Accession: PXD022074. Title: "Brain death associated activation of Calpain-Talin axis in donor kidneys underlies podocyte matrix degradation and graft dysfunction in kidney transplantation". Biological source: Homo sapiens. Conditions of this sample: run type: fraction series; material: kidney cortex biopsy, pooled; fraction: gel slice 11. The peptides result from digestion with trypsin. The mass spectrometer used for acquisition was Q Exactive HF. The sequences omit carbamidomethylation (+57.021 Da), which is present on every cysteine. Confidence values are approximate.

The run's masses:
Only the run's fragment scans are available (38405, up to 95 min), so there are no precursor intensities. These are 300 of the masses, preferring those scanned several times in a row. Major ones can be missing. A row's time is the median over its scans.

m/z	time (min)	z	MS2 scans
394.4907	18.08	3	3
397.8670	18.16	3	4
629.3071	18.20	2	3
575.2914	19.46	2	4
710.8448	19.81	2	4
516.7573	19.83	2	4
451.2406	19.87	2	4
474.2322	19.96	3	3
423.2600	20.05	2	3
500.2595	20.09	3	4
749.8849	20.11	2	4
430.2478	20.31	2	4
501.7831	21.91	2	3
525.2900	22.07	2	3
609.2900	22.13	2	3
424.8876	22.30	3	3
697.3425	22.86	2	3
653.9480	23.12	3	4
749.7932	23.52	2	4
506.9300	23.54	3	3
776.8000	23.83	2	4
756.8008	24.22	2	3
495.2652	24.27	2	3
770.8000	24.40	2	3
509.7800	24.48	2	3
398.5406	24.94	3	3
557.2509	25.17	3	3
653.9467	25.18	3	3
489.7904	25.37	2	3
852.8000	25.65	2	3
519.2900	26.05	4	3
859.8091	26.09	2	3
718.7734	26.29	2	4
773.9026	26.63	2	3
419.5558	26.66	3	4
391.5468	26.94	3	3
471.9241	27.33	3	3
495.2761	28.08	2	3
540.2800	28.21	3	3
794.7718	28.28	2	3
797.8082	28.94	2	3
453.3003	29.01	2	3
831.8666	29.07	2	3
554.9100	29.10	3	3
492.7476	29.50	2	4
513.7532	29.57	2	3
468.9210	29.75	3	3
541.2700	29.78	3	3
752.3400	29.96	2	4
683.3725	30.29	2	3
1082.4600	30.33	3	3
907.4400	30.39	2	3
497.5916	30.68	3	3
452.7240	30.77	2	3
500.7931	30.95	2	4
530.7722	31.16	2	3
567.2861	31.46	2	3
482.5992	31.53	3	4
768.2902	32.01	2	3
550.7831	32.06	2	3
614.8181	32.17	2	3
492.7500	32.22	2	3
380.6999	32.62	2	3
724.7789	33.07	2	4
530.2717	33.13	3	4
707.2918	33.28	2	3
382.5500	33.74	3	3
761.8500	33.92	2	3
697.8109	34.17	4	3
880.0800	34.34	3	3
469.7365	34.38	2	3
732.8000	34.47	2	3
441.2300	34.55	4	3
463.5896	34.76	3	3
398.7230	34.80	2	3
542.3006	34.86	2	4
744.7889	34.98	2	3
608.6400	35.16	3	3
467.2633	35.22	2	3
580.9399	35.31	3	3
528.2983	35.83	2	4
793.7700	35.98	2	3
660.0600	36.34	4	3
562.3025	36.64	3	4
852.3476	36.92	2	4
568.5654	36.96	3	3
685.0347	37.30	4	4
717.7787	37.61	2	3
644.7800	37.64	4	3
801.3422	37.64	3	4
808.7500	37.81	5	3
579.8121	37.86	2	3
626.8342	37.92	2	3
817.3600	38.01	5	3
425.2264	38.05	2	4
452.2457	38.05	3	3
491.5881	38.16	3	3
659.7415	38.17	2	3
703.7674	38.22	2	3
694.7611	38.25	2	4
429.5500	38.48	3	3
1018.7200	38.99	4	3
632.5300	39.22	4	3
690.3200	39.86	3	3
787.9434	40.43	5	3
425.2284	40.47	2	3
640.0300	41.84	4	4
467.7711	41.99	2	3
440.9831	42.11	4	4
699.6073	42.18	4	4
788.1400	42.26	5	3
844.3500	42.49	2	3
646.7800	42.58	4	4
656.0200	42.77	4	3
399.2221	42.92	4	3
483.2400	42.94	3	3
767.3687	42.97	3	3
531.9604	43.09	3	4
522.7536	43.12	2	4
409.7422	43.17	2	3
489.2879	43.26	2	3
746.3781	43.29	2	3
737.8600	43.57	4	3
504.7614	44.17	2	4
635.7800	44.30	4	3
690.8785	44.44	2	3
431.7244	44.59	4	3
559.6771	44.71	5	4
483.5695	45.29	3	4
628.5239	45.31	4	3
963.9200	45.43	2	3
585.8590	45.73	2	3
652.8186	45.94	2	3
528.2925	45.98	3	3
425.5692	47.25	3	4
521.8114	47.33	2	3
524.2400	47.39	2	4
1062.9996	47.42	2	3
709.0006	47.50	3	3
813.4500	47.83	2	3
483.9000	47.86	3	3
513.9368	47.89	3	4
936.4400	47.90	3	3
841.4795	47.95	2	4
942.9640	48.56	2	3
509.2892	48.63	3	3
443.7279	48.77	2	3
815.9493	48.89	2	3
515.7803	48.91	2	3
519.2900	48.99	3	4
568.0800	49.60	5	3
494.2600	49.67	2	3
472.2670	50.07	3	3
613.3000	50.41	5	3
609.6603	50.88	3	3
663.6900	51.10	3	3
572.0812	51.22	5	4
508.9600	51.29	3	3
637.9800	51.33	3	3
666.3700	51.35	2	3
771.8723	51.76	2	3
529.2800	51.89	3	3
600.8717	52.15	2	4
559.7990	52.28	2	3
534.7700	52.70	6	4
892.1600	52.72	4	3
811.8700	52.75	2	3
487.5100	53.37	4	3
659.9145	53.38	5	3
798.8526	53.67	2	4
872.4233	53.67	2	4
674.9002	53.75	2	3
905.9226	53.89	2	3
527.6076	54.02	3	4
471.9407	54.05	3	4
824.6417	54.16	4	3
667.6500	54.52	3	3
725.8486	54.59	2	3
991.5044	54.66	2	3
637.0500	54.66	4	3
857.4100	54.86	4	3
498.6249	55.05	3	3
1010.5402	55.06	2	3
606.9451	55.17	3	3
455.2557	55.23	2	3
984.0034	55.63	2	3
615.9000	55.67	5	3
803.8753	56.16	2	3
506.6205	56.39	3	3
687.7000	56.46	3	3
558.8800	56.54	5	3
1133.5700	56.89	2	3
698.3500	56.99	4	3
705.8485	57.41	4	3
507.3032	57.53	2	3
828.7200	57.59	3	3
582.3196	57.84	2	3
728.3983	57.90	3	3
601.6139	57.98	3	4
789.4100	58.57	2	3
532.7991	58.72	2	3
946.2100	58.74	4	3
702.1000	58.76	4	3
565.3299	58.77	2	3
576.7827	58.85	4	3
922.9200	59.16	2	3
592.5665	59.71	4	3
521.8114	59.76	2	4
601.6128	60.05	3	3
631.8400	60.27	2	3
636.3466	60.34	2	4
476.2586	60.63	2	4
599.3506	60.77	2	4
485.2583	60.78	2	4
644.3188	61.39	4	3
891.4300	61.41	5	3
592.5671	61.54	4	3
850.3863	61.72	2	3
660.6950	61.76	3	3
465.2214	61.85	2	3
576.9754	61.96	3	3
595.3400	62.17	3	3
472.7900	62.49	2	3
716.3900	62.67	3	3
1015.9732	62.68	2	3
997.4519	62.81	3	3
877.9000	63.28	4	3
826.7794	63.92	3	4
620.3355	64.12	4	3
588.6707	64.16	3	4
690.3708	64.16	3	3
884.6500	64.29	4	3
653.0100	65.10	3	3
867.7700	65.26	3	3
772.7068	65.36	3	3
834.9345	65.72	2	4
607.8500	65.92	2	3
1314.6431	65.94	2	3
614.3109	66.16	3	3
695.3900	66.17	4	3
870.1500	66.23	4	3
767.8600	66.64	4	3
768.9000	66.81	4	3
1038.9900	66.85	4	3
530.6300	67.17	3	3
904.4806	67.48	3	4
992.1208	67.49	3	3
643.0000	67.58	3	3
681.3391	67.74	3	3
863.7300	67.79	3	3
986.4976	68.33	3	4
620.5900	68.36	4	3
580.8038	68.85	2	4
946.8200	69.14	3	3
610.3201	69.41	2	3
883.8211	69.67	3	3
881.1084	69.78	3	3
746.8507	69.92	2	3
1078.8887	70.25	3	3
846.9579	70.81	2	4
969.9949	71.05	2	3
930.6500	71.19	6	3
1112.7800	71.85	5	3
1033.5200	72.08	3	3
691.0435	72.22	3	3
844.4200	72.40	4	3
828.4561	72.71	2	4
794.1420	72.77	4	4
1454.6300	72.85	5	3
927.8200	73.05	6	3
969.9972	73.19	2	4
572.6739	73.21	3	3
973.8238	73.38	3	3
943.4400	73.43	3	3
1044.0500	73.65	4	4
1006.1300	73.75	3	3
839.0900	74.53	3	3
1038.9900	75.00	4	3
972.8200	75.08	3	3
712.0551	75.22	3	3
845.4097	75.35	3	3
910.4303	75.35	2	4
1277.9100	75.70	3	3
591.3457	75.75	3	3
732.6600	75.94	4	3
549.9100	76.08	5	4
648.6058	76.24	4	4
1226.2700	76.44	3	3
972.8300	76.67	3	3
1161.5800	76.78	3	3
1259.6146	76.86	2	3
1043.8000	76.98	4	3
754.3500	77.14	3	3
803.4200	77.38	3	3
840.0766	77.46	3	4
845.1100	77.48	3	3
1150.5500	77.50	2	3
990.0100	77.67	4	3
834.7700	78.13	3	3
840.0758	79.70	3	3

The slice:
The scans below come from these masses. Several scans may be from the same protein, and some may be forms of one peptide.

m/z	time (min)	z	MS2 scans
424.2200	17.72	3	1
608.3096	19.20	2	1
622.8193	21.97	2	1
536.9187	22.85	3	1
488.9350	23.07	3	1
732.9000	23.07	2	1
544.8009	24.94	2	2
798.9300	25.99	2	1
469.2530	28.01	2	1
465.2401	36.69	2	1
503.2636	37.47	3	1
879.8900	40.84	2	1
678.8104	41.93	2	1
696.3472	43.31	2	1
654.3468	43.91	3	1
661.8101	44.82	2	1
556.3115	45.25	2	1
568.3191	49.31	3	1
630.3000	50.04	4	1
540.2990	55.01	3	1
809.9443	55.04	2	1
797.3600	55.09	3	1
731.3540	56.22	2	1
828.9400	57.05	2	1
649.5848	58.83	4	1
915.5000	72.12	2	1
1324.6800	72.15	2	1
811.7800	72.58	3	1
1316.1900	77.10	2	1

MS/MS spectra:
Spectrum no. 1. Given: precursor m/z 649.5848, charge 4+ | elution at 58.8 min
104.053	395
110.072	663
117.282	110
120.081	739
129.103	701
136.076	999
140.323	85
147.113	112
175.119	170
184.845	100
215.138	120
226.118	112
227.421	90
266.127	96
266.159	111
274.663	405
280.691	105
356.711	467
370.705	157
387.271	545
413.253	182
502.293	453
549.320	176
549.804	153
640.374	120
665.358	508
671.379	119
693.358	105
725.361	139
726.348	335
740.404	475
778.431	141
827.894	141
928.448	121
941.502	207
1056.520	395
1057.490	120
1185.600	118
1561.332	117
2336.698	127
Peak identities: {"175.12": "y1", "387.27": "y3", "502.29": "y4", "665.36": "y5", "778.43": "y6", "941.50": "y7", "1056.52": "y8", "928.45": "y15++", "266.16": "b2", "740.40": "b6", "370.71": "b6++", "827.89": "b14++", "110.07": "imm H", "120.08": "imm F", "136.08": "imm Y"}
Top candidate: HKVDFLIENDAEKDYLYDVLR (prob. 90%)

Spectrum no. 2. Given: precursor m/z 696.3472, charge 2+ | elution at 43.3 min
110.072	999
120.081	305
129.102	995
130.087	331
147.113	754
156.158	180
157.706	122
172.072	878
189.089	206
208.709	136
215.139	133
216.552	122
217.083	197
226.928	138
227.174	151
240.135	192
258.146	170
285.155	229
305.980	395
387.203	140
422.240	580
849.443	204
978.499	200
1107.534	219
Peak identities: {"147.11": "y1", "422.24": "y3", "849.44": "y7", "978.50": "y8", "1107.53": "y9", "172.07": "b2", "285.16": "b3", "129.10": "y1-H2O", "130.09": "y1-NH3", "258.15": "y2-NH3", "120.08": "imm F"}
Top candidate: GNLEEAQEVFQK (prob. 99%)

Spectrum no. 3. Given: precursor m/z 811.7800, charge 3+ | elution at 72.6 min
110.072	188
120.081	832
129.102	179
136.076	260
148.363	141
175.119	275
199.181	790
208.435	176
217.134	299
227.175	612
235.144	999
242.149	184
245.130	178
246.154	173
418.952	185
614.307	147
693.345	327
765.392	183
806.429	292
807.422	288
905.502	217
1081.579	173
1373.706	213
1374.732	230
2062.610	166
Peak identities: {"175.12": "y1", "246.15": "y2", "693.35": "y5", "806.43": "y6", "905.50": "y7", "227.18": "b2", "199.18": "a2", "217.13": "PF-CO internal", "242.15": "LQ internal", "245.13": "PF internal", "110.07": "imm H", "120.08": "imm F", "136.08": "imm Y"}
Top candidate: LLAPFLQQFPN[Deamidated]GSLVLFYHAR via the M+1 peak (prob. 85%)

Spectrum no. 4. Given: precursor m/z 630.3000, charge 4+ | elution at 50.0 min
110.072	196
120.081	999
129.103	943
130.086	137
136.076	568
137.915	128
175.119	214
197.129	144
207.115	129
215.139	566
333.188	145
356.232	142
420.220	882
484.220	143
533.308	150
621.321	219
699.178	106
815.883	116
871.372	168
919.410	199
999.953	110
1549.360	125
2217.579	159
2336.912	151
Peak identities: {"175.12": "y1", "333.19": "y3", "420.22": "y4", "533.31": "y5", "871.37": "b7", "919.41": "b15++", "110.07": "imm H", "120.08": "imm F", "136.08": "imm Y"}
Top candidate: KAMDFYDPARHNEFDFISGTR via the M+1 peak (prob. 90%)

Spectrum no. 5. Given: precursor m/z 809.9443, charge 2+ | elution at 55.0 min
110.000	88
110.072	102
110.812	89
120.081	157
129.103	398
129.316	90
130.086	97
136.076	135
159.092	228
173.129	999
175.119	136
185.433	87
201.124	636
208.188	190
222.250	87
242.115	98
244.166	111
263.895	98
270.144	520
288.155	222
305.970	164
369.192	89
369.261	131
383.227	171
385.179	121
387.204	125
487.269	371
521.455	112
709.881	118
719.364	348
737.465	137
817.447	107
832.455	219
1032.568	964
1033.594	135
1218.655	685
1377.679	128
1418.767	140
Peak identities: {"719.36": "y6", "832.46": "y7", "1032.57": "y9", "1218.66": "y10", "1418.77": "y12", "709.88": "y12++", "201.12": "b2", "288.16": "b3", "129.10": "y1-H2O", "130.09": "y1-NH3", "270.14": "b3-H2O", "383.23": "b4-H2O", "173.13": "a2", "369.19": "SLW-H2O internal", "387.20": "SLW internal", "159.09": "imm W"}
Top candidate: TVSLWSLINSNKEK (prob. 90%)

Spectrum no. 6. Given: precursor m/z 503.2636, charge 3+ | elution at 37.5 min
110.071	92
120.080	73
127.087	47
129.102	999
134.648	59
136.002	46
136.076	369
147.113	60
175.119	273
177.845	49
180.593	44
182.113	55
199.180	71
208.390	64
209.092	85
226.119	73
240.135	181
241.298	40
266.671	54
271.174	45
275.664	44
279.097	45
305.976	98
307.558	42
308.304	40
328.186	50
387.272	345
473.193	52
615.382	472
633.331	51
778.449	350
Peak identities: {"175.12": "y1", "387.27": "y3", "615.38": "y5", "778.45": "y6", "633.33": "y10++", "473.19": "b4", "271.17": "y2-NH3", "226.12": "b2-NH3", "328.19": "LDV internal", "136.08": "imm Y"}
Top candidate: NKDDEKYLDVIR (prob. 95%)

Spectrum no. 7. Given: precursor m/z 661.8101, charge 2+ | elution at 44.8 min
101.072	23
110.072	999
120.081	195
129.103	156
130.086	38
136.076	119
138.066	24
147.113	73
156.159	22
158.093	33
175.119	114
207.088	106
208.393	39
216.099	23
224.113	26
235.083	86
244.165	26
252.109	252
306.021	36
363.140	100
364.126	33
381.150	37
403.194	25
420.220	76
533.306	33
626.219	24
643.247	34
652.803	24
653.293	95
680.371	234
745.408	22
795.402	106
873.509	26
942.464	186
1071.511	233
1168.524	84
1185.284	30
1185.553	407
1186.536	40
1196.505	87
Peak identities: {"175.12": "y1", "420.22": "y4", "533.31": "y5", "680.37": "y6", "795.40": "y7", "942.46": "y8", "1071.51": "y9", "1185.55": "y10", "252.11": "b2", "381.15": "b3", "643.25": "b5", "158.09": "y1-NH3", "403.19": "y4-NH3", "1168.52": "y10-NH3", "235.08": "b2-NH3", "363.14": "b3-H2O", "364.13": "b3-NH3", "626.22": "b5-NH3", "224.11": "a2", "652.80": "prec-H2O++", "653.29": "prec-NH3++", "110.07": "imm H", "120.08": "imm F"}
Top candidate: HNEFDFISGTR (prob. 99%)

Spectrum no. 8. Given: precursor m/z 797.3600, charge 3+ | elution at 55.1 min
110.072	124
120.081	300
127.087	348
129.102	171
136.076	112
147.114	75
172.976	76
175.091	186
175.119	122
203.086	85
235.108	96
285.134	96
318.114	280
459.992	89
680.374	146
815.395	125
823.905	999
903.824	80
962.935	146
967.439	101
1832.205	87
Peak identities: {"175.12": "y1", "680.37": "y6", "823.91": "y14++", "962.94": "y16++", "203.09": "b2", "318.11": "b3", "815.40": "y14-NH3++", "175.09": "a2", "110.07": "imm H", "120.08": "imm F", "136.08": "imm Y"}
Top candidate: AMDFYDPARHNEFDFISGTR via the M+1 peak (prob. 90%)

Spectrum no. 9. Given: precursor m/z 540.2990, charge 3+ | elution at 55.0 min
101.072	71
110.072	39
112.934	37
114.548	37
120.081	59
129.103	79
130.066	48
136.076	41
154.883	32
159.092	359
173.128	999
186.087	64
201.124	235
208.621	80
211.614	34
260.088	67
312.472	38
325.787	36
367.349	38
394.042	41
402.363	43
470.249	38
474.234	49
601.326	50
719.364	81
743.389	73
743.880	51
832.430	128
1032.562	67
The same neutral mass as scan 5, at another charge and at about the same time. Shared peaks include that scan's b2, y6 and y9.
Peak identities: {"719.36": "y6", "1032.56": "y9", "201.12": "b2", "129.10": "y1-H2O", "130.07": "y2-NH3++", "601.33": "y10-NH3++", "173.13": "a2", "474.23": "SLWS internal", "159.09": "imm W"}
Top candidate: TVSLWSLINSNKEK (prob. 60%)

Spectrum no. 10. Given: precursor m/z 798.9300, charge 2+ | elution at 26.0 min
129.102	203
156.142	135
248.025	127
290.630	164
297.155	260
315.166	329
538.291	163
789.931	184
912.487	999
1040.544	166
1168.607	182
Peak identities: {"912.49": "y9", "1040.54": "y10", "1168.61": "y11", "315.17": "b3", "129.10": "y1-H2O", "297.16": "b3-H2O", "538.29": "b5-H2O", "789.93": "prec-NH3++"}
Top candidate: QSVIQQPAPDRGTAK via the M+1 peak (prob. 90%)

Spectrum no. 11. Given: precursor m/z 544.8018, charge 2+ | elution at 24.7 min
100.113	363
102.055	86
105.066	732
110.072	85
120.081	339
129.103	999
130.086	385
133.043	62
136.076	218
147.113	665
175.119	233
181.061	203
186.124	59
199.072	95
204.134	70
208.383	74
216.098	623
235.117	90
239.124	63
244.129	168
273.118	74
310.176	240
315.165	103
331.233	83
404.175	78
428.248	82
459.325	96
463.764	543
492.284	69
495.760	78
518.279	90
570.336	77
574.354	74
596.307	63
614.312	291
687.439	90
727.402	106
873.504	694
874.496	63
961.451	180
Peak identities: {"147.11": "y1", "331.23": "y3", "459.33": "y4", "574.35": "y5", "687.44": "y6", "873.50": "y8", "216.10": "b2", "273.12": "b3", "129.10": "y1-H2O", "130.09": "y1-NH3", "428.25": "y8-H2O++", "492.28": "y9-H2O++", "199.07": "b2-NH3", "315.17": "DKA internal", "102.06": "imm E"}
Top candidate: SQGEIDKAIK (prob. 99%)

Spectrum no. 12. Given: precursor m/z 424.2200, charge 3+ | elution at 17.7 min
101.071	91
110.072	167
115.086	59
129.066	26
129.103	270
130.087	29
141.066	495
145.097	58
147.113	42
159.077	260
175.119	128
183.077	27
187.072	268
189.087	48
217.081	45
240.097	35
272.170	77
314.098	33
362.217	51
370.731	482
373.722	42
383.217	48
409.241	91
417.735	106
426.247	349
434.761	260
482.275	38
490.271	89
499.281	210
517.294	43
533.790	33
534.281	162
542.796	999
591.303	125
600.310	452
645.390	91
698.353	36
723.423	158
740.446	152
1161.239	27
Peak identities: {"175.12": "y1", "272.17": "y2", "740.45": "y6", "370.73": "y6++", "434.76": "y7++", "499.28": "y8++", "542.80": "y9++", "600.31": "y10++", "187.07": "b2", "723.42": "y6-NH3", "362.22": "y6-NH3++", "426.25": "y7-NH3++", "490.27": "y8-H2O++", "533.79": "y9-H2O++", "534.28": "y9-NH3++", "591.30": "y10-H2O++", "159.08": "a2", "189.09": "SE-CO internal", "217.08": "SE internal", "101.07": "imm Q"}
Top candidate: ADSEQPSKRPR (prob. 99%)

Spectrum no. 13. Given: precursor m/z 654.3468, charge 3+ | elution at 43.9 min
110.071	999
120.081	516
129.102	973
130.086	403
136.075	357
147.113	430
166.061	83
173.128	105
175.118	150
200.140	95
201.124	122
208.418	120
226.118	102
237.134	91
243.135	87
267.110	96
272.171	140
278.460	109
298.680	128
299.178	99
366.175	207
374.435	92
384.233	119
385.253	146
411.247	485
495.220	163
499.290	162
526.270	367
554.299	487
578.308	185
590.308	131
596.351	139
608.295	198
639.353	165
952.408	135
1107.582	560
Peak identities: {"175.12": "y1", "411.25": "y3", "526.27": "y4", "639.35": "y5", "384.23": "y6++", "1107.58": "y9", "554.30": "y9++", "578.31": "y14+++", "366.18": "b3", "495.22": "b4", "608.30": "b5", "201.12": "a2", "237.13": "HV internal", "243.14": "EL internal", "267.11": "HE internal", "110.07": "imm H", "120.08": "imm F"}
Top candidate: DIHELFVPENKLDHVR (prob. 99%)

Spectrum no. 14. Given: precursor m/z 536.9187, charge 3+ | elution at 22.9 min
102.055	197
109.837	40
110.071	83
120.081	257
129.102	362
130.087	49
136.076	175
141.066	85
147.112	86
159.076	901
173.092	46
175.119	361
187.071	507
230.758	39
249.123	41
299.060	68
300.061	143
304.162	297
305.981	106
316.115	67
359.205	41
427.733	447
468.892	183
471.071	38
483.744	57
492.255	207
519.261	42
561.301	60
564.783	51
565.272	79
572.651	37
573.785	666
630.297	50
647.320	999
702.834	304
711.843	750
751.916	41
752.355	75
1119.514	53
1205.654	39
Peak identities: {"175.12": "y1", "304.16": "y2", "561.30": "y4", "359.21": "y5++", "427.73": "y6++", "492.26": "y7++", "573.79": "y8++", "647.32": "y9++", "711.84": "y10++", "187.07": "b2", "316.12": "b3", "483.74": "y7-NH3++", "564.78": "y8-H2O++", "565.27": "y8-NH3++", "702.83": "y10-H2O++", "159.08": "a2", "102.06": "imm E", "110.07": "imm H", "120.08": "imm F", "136.08": "imm Y"}
Top candidate: DAEFYEHRKEER (prob. 99%)

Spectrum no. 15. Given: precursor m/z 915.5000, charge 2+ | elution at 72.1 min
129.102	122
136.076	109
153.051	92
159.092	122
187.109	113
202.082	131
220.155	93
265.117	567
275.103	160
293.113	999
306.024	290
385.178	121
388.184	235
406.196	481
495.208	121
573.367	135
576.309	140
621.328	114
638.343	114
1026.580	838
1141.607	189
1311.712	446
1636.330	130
Peak identities: {"1026.58": "y9", "1141.61": "y10", "1311.71": "y12", "293.11": "b2", "406.20": "b3", "129.10": "y1-H2O", "275.10": "b2-H2O", "388.18": "b3-H2O", "265.12": "a2", "136.08": "imm Y"}
Top candidate: EYLIGLDPENLALLEK (prob. 90%)

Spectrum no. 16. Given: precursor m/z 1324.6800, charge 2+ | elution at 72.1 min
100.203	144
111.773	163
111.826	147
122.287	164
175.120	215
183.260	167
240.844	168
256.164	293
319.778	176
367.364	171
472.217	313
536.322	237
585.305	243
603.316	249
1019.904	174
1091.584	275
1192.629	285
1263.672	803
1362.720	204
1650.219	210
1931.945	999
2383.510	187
Peak identities: {"175.12": "y1", "536.32": "y4", "1091.58": "y9", "1192.63": "y10", "1263.67": "y11", "1362.72": "y12", "1931.95": "y17", "256.16": "b3", "603.32": "b6", "585.31": "b6-H2O"}
Top candidate: AAILSM[Oxidation]LPEEDVVATNENVVTLFR via the M+1 peak (prob. 90%)

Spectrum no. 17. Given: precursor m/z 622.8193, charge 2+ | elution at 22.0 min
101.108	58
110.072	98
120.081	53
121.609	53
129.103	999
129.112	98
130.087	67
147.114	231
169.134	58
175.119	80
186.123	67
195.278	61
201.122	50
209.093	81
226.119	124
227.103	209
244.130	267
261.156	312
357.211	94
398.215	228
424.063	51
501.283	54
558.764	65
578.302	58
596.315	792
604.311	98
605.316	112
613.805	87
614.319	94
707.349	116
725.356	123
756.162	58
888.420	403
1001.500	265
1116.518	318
Peak identities: {"147.11": "y1", "261.16": "y3", "398.22": "y4", "596.32": "y6", "725.36": "y7", "888.42": "y8", "1001.50": "y9", "1116.52": "y10", "558.76": "y10++", "244.13": "b2", "357.21": "b3", "129.10": "y1-H2O", "130.09": "y1-NH3", "186.12": "y2-H2O", "578.30": "y6-H2O", "707.35": "y7-H2O", "226.12": "b2-H2O", "227.10": "b2-NH3", "101.11": "a1", "613.81": "prec-H2O++", "110.07": "imm H"}
Top candidate: KDLYEPTHGGK (prob. 99%)

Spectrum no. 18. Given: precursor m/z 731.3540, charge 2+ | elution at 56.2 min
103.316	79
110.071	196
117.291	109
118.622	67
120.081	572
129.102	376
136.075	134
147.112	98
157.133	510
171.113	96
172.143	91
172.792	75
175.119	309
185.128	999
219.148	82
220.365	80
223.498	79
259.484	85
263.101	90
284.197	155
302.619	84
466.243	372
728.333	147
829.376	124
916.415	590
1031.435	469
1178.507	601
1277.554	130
Peak identities: {"175.12": "y1", "466.24": "y3", "728.33": "y5", "829.38": "y6", "916.42": "y7", "1031.44": "y8", "1178.51": "y9", "1277.55": "y10", "185.13": "b2", "284.20": "b3", "157.13": "a2", "263.10": "FD internal", "120.08": "imm F", "136.08": "imm Y"}
Top candidate: ALVFDSTFDQYR (prob. 99%)

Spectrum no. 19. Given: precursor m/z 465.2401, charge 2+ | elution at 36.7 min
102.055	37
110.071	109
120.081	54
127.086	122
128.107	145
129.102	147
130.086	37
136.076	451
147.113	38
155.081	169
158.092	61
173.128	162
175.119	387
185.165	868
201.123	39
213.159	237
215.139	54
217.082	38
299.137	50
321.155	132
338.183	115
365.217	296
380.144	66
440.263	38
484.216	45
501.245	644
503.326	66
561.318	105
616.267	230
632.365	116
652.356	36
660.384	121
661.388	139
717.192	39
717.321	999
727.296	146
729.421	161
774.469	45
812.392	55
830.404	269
Peak identities: {"175.12": "y1", "338.18": "y2", "501.25": "y3", "616.27": "y4", "717.32": "y5", "830.40": "y6", "213.16": "b2", "158.09": "y1-NH3", "321.16": "y2-NH3", "484.22": "y3-NH3", "812.39": "y6-H2O", "185.17": "a2", "215.14": "LT internal", "217.08": "TD internal", "380.14": "TDY internal", "136.08": "imm Y"}
Top candidate: VLTDYYR (prob. 99%)

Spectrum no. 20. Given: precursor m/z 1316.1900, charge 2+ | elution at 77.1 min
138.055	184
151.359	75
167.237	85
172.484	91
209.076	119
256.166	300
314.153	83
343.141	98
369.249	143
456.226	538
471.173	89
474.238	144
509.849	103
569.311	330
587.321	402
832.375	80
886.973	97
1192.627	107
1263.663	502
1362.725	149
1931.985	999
Peak identities: {"1192.63": "y10", "1263.66": "y11", "1362.73": "y12", "1931.99": "y17", "256.17": "b3", "369.25": "b4", "587.32": "b6", "569.31": "b6-H2O", "471.17": "PEED internal"}
Top candidate: AAILSMLPEEDVVATNENVVTLFR (prob. 90%)

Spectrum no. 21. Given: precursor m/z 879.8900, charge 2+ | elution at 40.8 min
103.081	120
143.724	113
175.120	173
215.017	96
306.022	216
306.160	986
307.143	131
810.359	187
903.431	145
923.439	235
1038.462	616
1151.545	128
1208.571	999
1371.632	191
Peak identities: {"175.12": "y1", "306.16": "y2", "810.36": "y6", "923.44": "y7", "1038.46": "y8", "1151.55": "y9", "1208.57": "y10", "1371.63": "y11"}
Top candidate: GENSYGLDITCKDMR (prob. 99%)

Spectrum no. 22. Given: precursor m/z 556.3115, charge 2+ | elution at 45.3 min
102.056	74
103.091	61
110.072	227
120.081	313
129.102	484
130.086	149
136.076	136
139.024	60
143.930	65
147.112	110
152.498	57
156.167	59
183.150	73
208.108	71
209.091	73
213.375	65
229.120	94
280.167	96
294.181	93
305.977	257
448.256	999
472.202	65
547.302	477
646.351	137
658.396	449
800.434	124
Peak identities: {"147.11": "y1", "294.18": "y2", "448.26": "y4", "658.40": "y6", "129.10": "y1-H2O", "130.09": "y1-NH3", "208.11": "b2-H2O", "209.09": "b2-NH3", "646.35": "b6-H2O", "800.43": "b8-H2O", "547.30": "prec-H2O++", "229.12": "VE internal", "102.06": "imm E", "120.08": "imm F"}
Top candidate: QPVEPLPGFK (prob. 90%)

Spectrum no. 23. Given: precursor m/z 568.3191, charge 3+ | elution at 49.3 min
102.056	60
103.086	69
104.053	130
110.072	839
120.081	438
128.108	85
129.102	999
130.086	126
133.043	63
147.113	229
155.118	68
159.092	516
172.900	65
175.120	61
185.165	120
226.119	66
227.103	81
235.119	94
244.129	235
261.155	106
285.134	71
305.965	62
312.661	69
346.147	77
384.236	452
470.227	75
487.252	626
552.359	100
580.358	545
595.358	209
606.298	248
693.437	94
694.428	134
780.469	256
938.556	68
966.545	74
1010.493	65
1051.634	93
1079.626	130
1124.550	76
Peak identities: {"147.11": "y1", "261.16": "y2", "487.25": "y4", "244.13": "y4++", "312.66": "y5++", "1010.49": "y8", "384.24": "b3", "580.36": "b5", "693.44": "b6", "780.47": "b7", "966.55": "b8", "1079.63": "b9", "129.10": "y1-H2O", "130.09": "y1-NH3", "470.23": "y4-NH3", "606.30": "y5-H2O", "552.36": "a5", "938.56": "a8", "1051.63": "a9", "227.10": "PE internal", "235.12": "HP internal", "102.06": "imm E", "110.07": "imm H", "159.09": "imm W"}
Top candidate: NRIPVLSWIHPENK (prob. 99%)

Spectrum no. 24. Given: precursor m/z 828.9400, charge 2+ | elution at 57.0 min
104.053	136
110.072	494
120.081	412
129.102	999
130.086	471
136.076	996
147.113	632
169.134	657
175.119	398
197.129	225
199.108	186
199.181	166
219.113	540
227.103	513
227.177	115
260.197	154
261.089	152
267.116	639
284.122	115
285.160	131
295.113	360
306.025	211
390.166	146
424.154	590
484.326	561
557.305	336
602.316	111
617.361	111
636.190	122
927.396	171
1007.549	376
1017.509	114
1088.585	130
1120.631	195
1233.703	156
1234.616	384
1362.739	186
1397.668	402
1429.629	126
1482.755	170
Peak identities: {"147.11": "y1", "260.20": "y2", "1007.55": "y8", "1120.63": "y9", "1233.70": "y10", "617.36": "y10++", "1362.74": "y11", "295.11": "b2", "424.15": "b3", "1234.62": "b10", "1397.67": "b11", "129.10": "y1-H2O", "130.09": "y1-NH3", "267.12": "a2", "199.18": "LL-CO internal", "227.18": "LL internal", "261.09": "ME internal", "104.05": "imm M", "136.08": "imm Y"}
Top candidate: YMELLALRDEYIK (prob. 99%)

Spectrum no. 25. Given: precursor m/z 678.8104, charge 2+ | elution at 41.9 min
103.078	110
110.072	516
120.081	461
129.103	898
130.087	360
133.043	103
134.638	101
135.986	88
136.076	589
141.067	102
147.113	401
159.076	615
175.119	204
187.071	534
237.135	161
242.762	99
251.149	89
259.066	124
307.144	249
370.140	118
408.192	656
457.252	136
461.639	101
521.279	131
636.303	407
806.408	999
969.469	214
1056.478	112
Relative to scan 21, the neutral mass is about 402.16 Da lighter. Moved by the same mass: that scan's y6 to 408.19 (y3 here), y7 to 521.28 (y4 here), y8 to 636.30 (y5 here), y10 to 806.41 (y7 here), y11 to 969.47 (y8 here).
Peak identities: {"147.11": "y1", "307.14": "y2", "408.19": "y3", "521.28": "y4", "636.30": "y5", "806.41": "y7", "969.47": "y8", "187.07": "b2", "129.10": "y1-H2O", "130.09": "y1-NH3", "370.14": "b4-H2O", "159.08": "a2", "133.04": "imm C(cam)", "136.08": "imm Y"}
Top candidate: GENSYGLDITCK (prob. 99%)

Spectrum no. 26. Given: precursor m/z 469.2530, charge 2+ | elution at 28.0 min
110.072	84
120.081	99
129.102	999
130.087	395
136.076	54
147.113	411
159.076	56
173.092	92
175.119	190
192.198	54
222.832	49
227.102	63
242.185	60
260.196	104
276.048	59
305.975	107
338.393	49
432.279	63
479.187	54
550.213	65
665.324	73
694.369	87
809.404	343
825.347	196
Peak identities: {"147.11": "y1", "260.20": "y2", "432.28": "y4", "694.37": "y6", "809.40": "y7", "129.10": "y1-H2O", "130.09": "y1-NH3", "242.19": "y2-H2O", "227.10": "b2-NH3", "173.09": "TA internal", "120.08": "imm F"}
Top candidate: KDFDTALK (prob. 99%)

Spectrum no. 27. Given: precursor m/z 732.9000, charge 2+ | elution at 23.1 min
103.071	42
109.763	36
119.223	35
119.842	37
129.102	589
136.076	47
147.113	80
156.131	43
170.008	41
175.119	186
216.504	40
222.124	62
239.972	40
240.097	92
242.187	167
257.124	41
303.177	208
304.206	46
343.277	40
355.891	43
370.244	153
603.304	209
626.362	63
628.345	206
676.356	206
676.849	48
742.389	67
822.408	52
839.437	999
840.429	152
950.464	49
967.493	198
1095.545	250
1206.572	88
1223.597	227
Peak identities: {"175.12": "y1", "303.18": "y2", "628.35": "y5", "742.39": "y6", "839.44": "y7", "967.49": "y8", "1095.55": "y9", "1223.60": "y10", "676.36": "y11++", "242.19": "b2", "370.24": "b3", "626.36": "b5", "822.41": "y7-NH3", "950.46": "y8-NH3", "1206.57": "y10-NH3", "603.30": "y10-H2O++", "257.12": "QQ internal"}
Top candidate: IKQQQPNPVEQR (prob. 99%)

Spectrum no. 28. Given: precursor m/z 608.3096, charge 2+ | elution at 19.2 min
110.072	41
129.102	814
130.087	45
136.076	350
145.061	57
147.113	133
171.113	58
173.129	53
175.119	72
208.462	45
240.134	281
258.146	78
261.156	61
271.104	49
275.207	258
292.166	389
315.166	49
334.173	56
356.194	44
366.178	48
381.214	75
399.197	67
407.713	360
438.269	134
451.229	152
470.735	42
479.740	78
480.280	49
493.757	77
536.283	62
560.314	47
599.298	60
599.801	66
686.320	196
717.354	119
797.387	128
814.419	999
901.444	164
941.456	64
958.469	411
Peak identities: {"147.11": "y1", "261.16": "y2", "814.42": "y7", "407.71": "y7++", "901.44": "y8", "451.23": "y8++", "958.47": "y9", "479.74": "y9++", "536.28": "y10++", "145.06": "b2", "258.15": "b3", "315.17": "b4", "129.10": "y1-H2O", "130.09": "y1-NH3", "797.39": "y7-NH3", "399.20": "y7-NH3++", "470.74": "y9-H2O++", "240.13": "b3-H2O", "599.30": "prec-H2O++", "599.80": "prec-NH3++", "171.11": "LG internal"}
Top candidate: GSLGSPGNRENK (prob. 99%)

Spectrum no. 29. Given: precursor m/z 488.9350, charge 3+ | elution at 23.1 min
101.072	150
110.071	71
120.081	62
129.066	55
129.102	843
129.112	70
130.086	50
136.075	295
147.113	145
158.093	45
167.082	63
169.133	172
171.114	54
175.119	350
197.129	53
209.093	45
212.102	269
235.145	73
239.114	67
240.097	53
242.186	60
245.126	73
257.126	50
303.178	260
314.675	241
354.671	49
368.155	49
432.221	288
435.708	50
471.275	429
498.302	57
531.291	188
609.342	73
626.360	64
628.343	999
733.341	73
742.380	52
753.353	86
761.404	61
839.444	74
Same neutral mass as scan 27, in a different charge state and at about the same time. Shared peaks include that scan's b2, b5, y1, y2, y5, y6 and y7.
Peak identities: {"175.12": "y1", "303.18": "y2", "432.22": "y3", "531.29": "y4", "628.34": "y5", "314.68": "y5++", "742.38": "y6", "839.44": "y7", "242.19": "b2", "498.30": "b4", "626.36": "b5", "158.09": "y1-NH3", "609.34": "b5-NH3", "169.13": "PV-CO internal", "197.13": "PV internal", "212.10": "PN internal", "257.13": "QQ internal", "101.07": "imm Q", "129.11": "imm R"}
Top candidate: IKQQQPNPVEQR (prob. 98%)

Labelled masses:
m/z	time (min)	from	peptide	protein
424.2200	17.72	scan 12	ADSEQPSKRPR	SAMHD1
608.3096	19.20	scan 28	GSLGSPGNRENK	USH1C
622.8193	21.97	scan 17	KDLYEPTHGGK	PAPSS2
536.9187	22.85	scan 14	DAEFYEHRKEER	PAPSS2
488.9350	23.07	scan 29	IKQQQPNPVEQR	MTM1
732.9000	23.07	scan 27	IKQQQPNPVEQR	MTM1
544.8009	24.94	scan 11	SQGEIDKAIK	TTC39B
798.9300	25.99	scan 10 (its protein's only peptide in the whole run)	QSVIQQPAPDRGTAK via the M+1 peak	ZSCAN18 (rests on one peptide)
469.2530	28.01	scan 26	KDFDTALK	STIP1
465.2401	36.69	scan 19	VLTDYYR	PAPSS2
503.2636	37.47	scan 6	NKDDEKYLDVIR	MTM1
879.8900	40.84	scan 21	GENSYGLDITCKDMR	MTM1
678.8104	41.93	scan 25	GENSYGLDITCK	MTM1
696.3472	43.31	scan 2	GNLEEAQEVFQK	TTC39B
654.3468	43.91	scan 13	DIHELFVPENKLDHVR	PAPSS2
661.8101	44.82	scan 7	HNEFDFISGTR	PAPSS2
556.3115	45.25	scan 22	QPVEPLPGFK	GUF1
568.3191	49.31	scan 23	NRIPVLSWIHPENK	MTM1
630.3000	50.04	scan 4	KAMDFYDPARHNEFDFISGTR via the M+1 peak	PAPSS2
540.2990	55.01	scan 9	TVSLWSLINSNKEK (uncertain)	MTM1, if the peptide is right
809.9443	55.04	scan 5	TVSLWSLINSNKEK	MTM1
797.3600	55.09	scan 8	AMDFYDPARHNEFDFISGTR via the M+1 peak	PAPSS2
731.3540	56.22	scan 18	ALVFDSTFDQYR	GUF1
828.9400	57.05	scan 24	YMELLALRDEYIK	MTM1
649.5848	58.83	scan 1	HKVDFLIENDAEKDYLYDVLR	USH1C
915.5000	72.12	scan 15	EYLIGLDPENLALLEK	CROT
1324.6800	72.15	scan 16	AAILSM[Oxidation]LPEEDVVATNENVVTLFR via the M+1 peak	TTC39B
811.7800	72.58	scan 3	LLAPFLQQFPN[Deamidated]GSLVLFYHAR via the M+1 peak	TTC39B
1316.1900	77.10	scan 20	AAILSMLPEEDVVATNENVVTLFR	TTC39B

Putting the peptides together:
- Scans 1 and 28: 2 peptides of Harmonin (USH1C, Q9Y6N9). These scans cover residues 11-31 and 197-208 of its 552 residues.
- Scans 2, 3, 11, 16 and 20: 4 peptides of Tetratricopeptide repeat protein 39B (TTC39B, Q5VTQ0). These scans cover residues 381-401, 407-418, 473-496 and 638-647 of its 682 residues.
- Scans 4, 7, 8, 13, 14, 17 and 19: 7 peptides of Bifunctional 3'-phosphoadenosine 5'-phosphosulfate synthase 2 (PAPSS2, O95340). These scans cover residues 223-238, 330-341, 524-534, 560-580 and 603-609 of its 614 residues.
- Scans 5, 6, 21, 23, 24, 25, 27 and 29: 7 peptides of Myotubularin (MTM1, Q13496). These scans cover residues 103-117, 223-236, 254-265, 495-508 and 545-569 of its 603 residues. Scan 9 may belong here too.
- Scans 18 and 22: 2 peptides of Translation factor GUF1, mitochondrial (GUF1, Q8N442). These scans cover residues 256-267 and 342-351 of its 669 residues.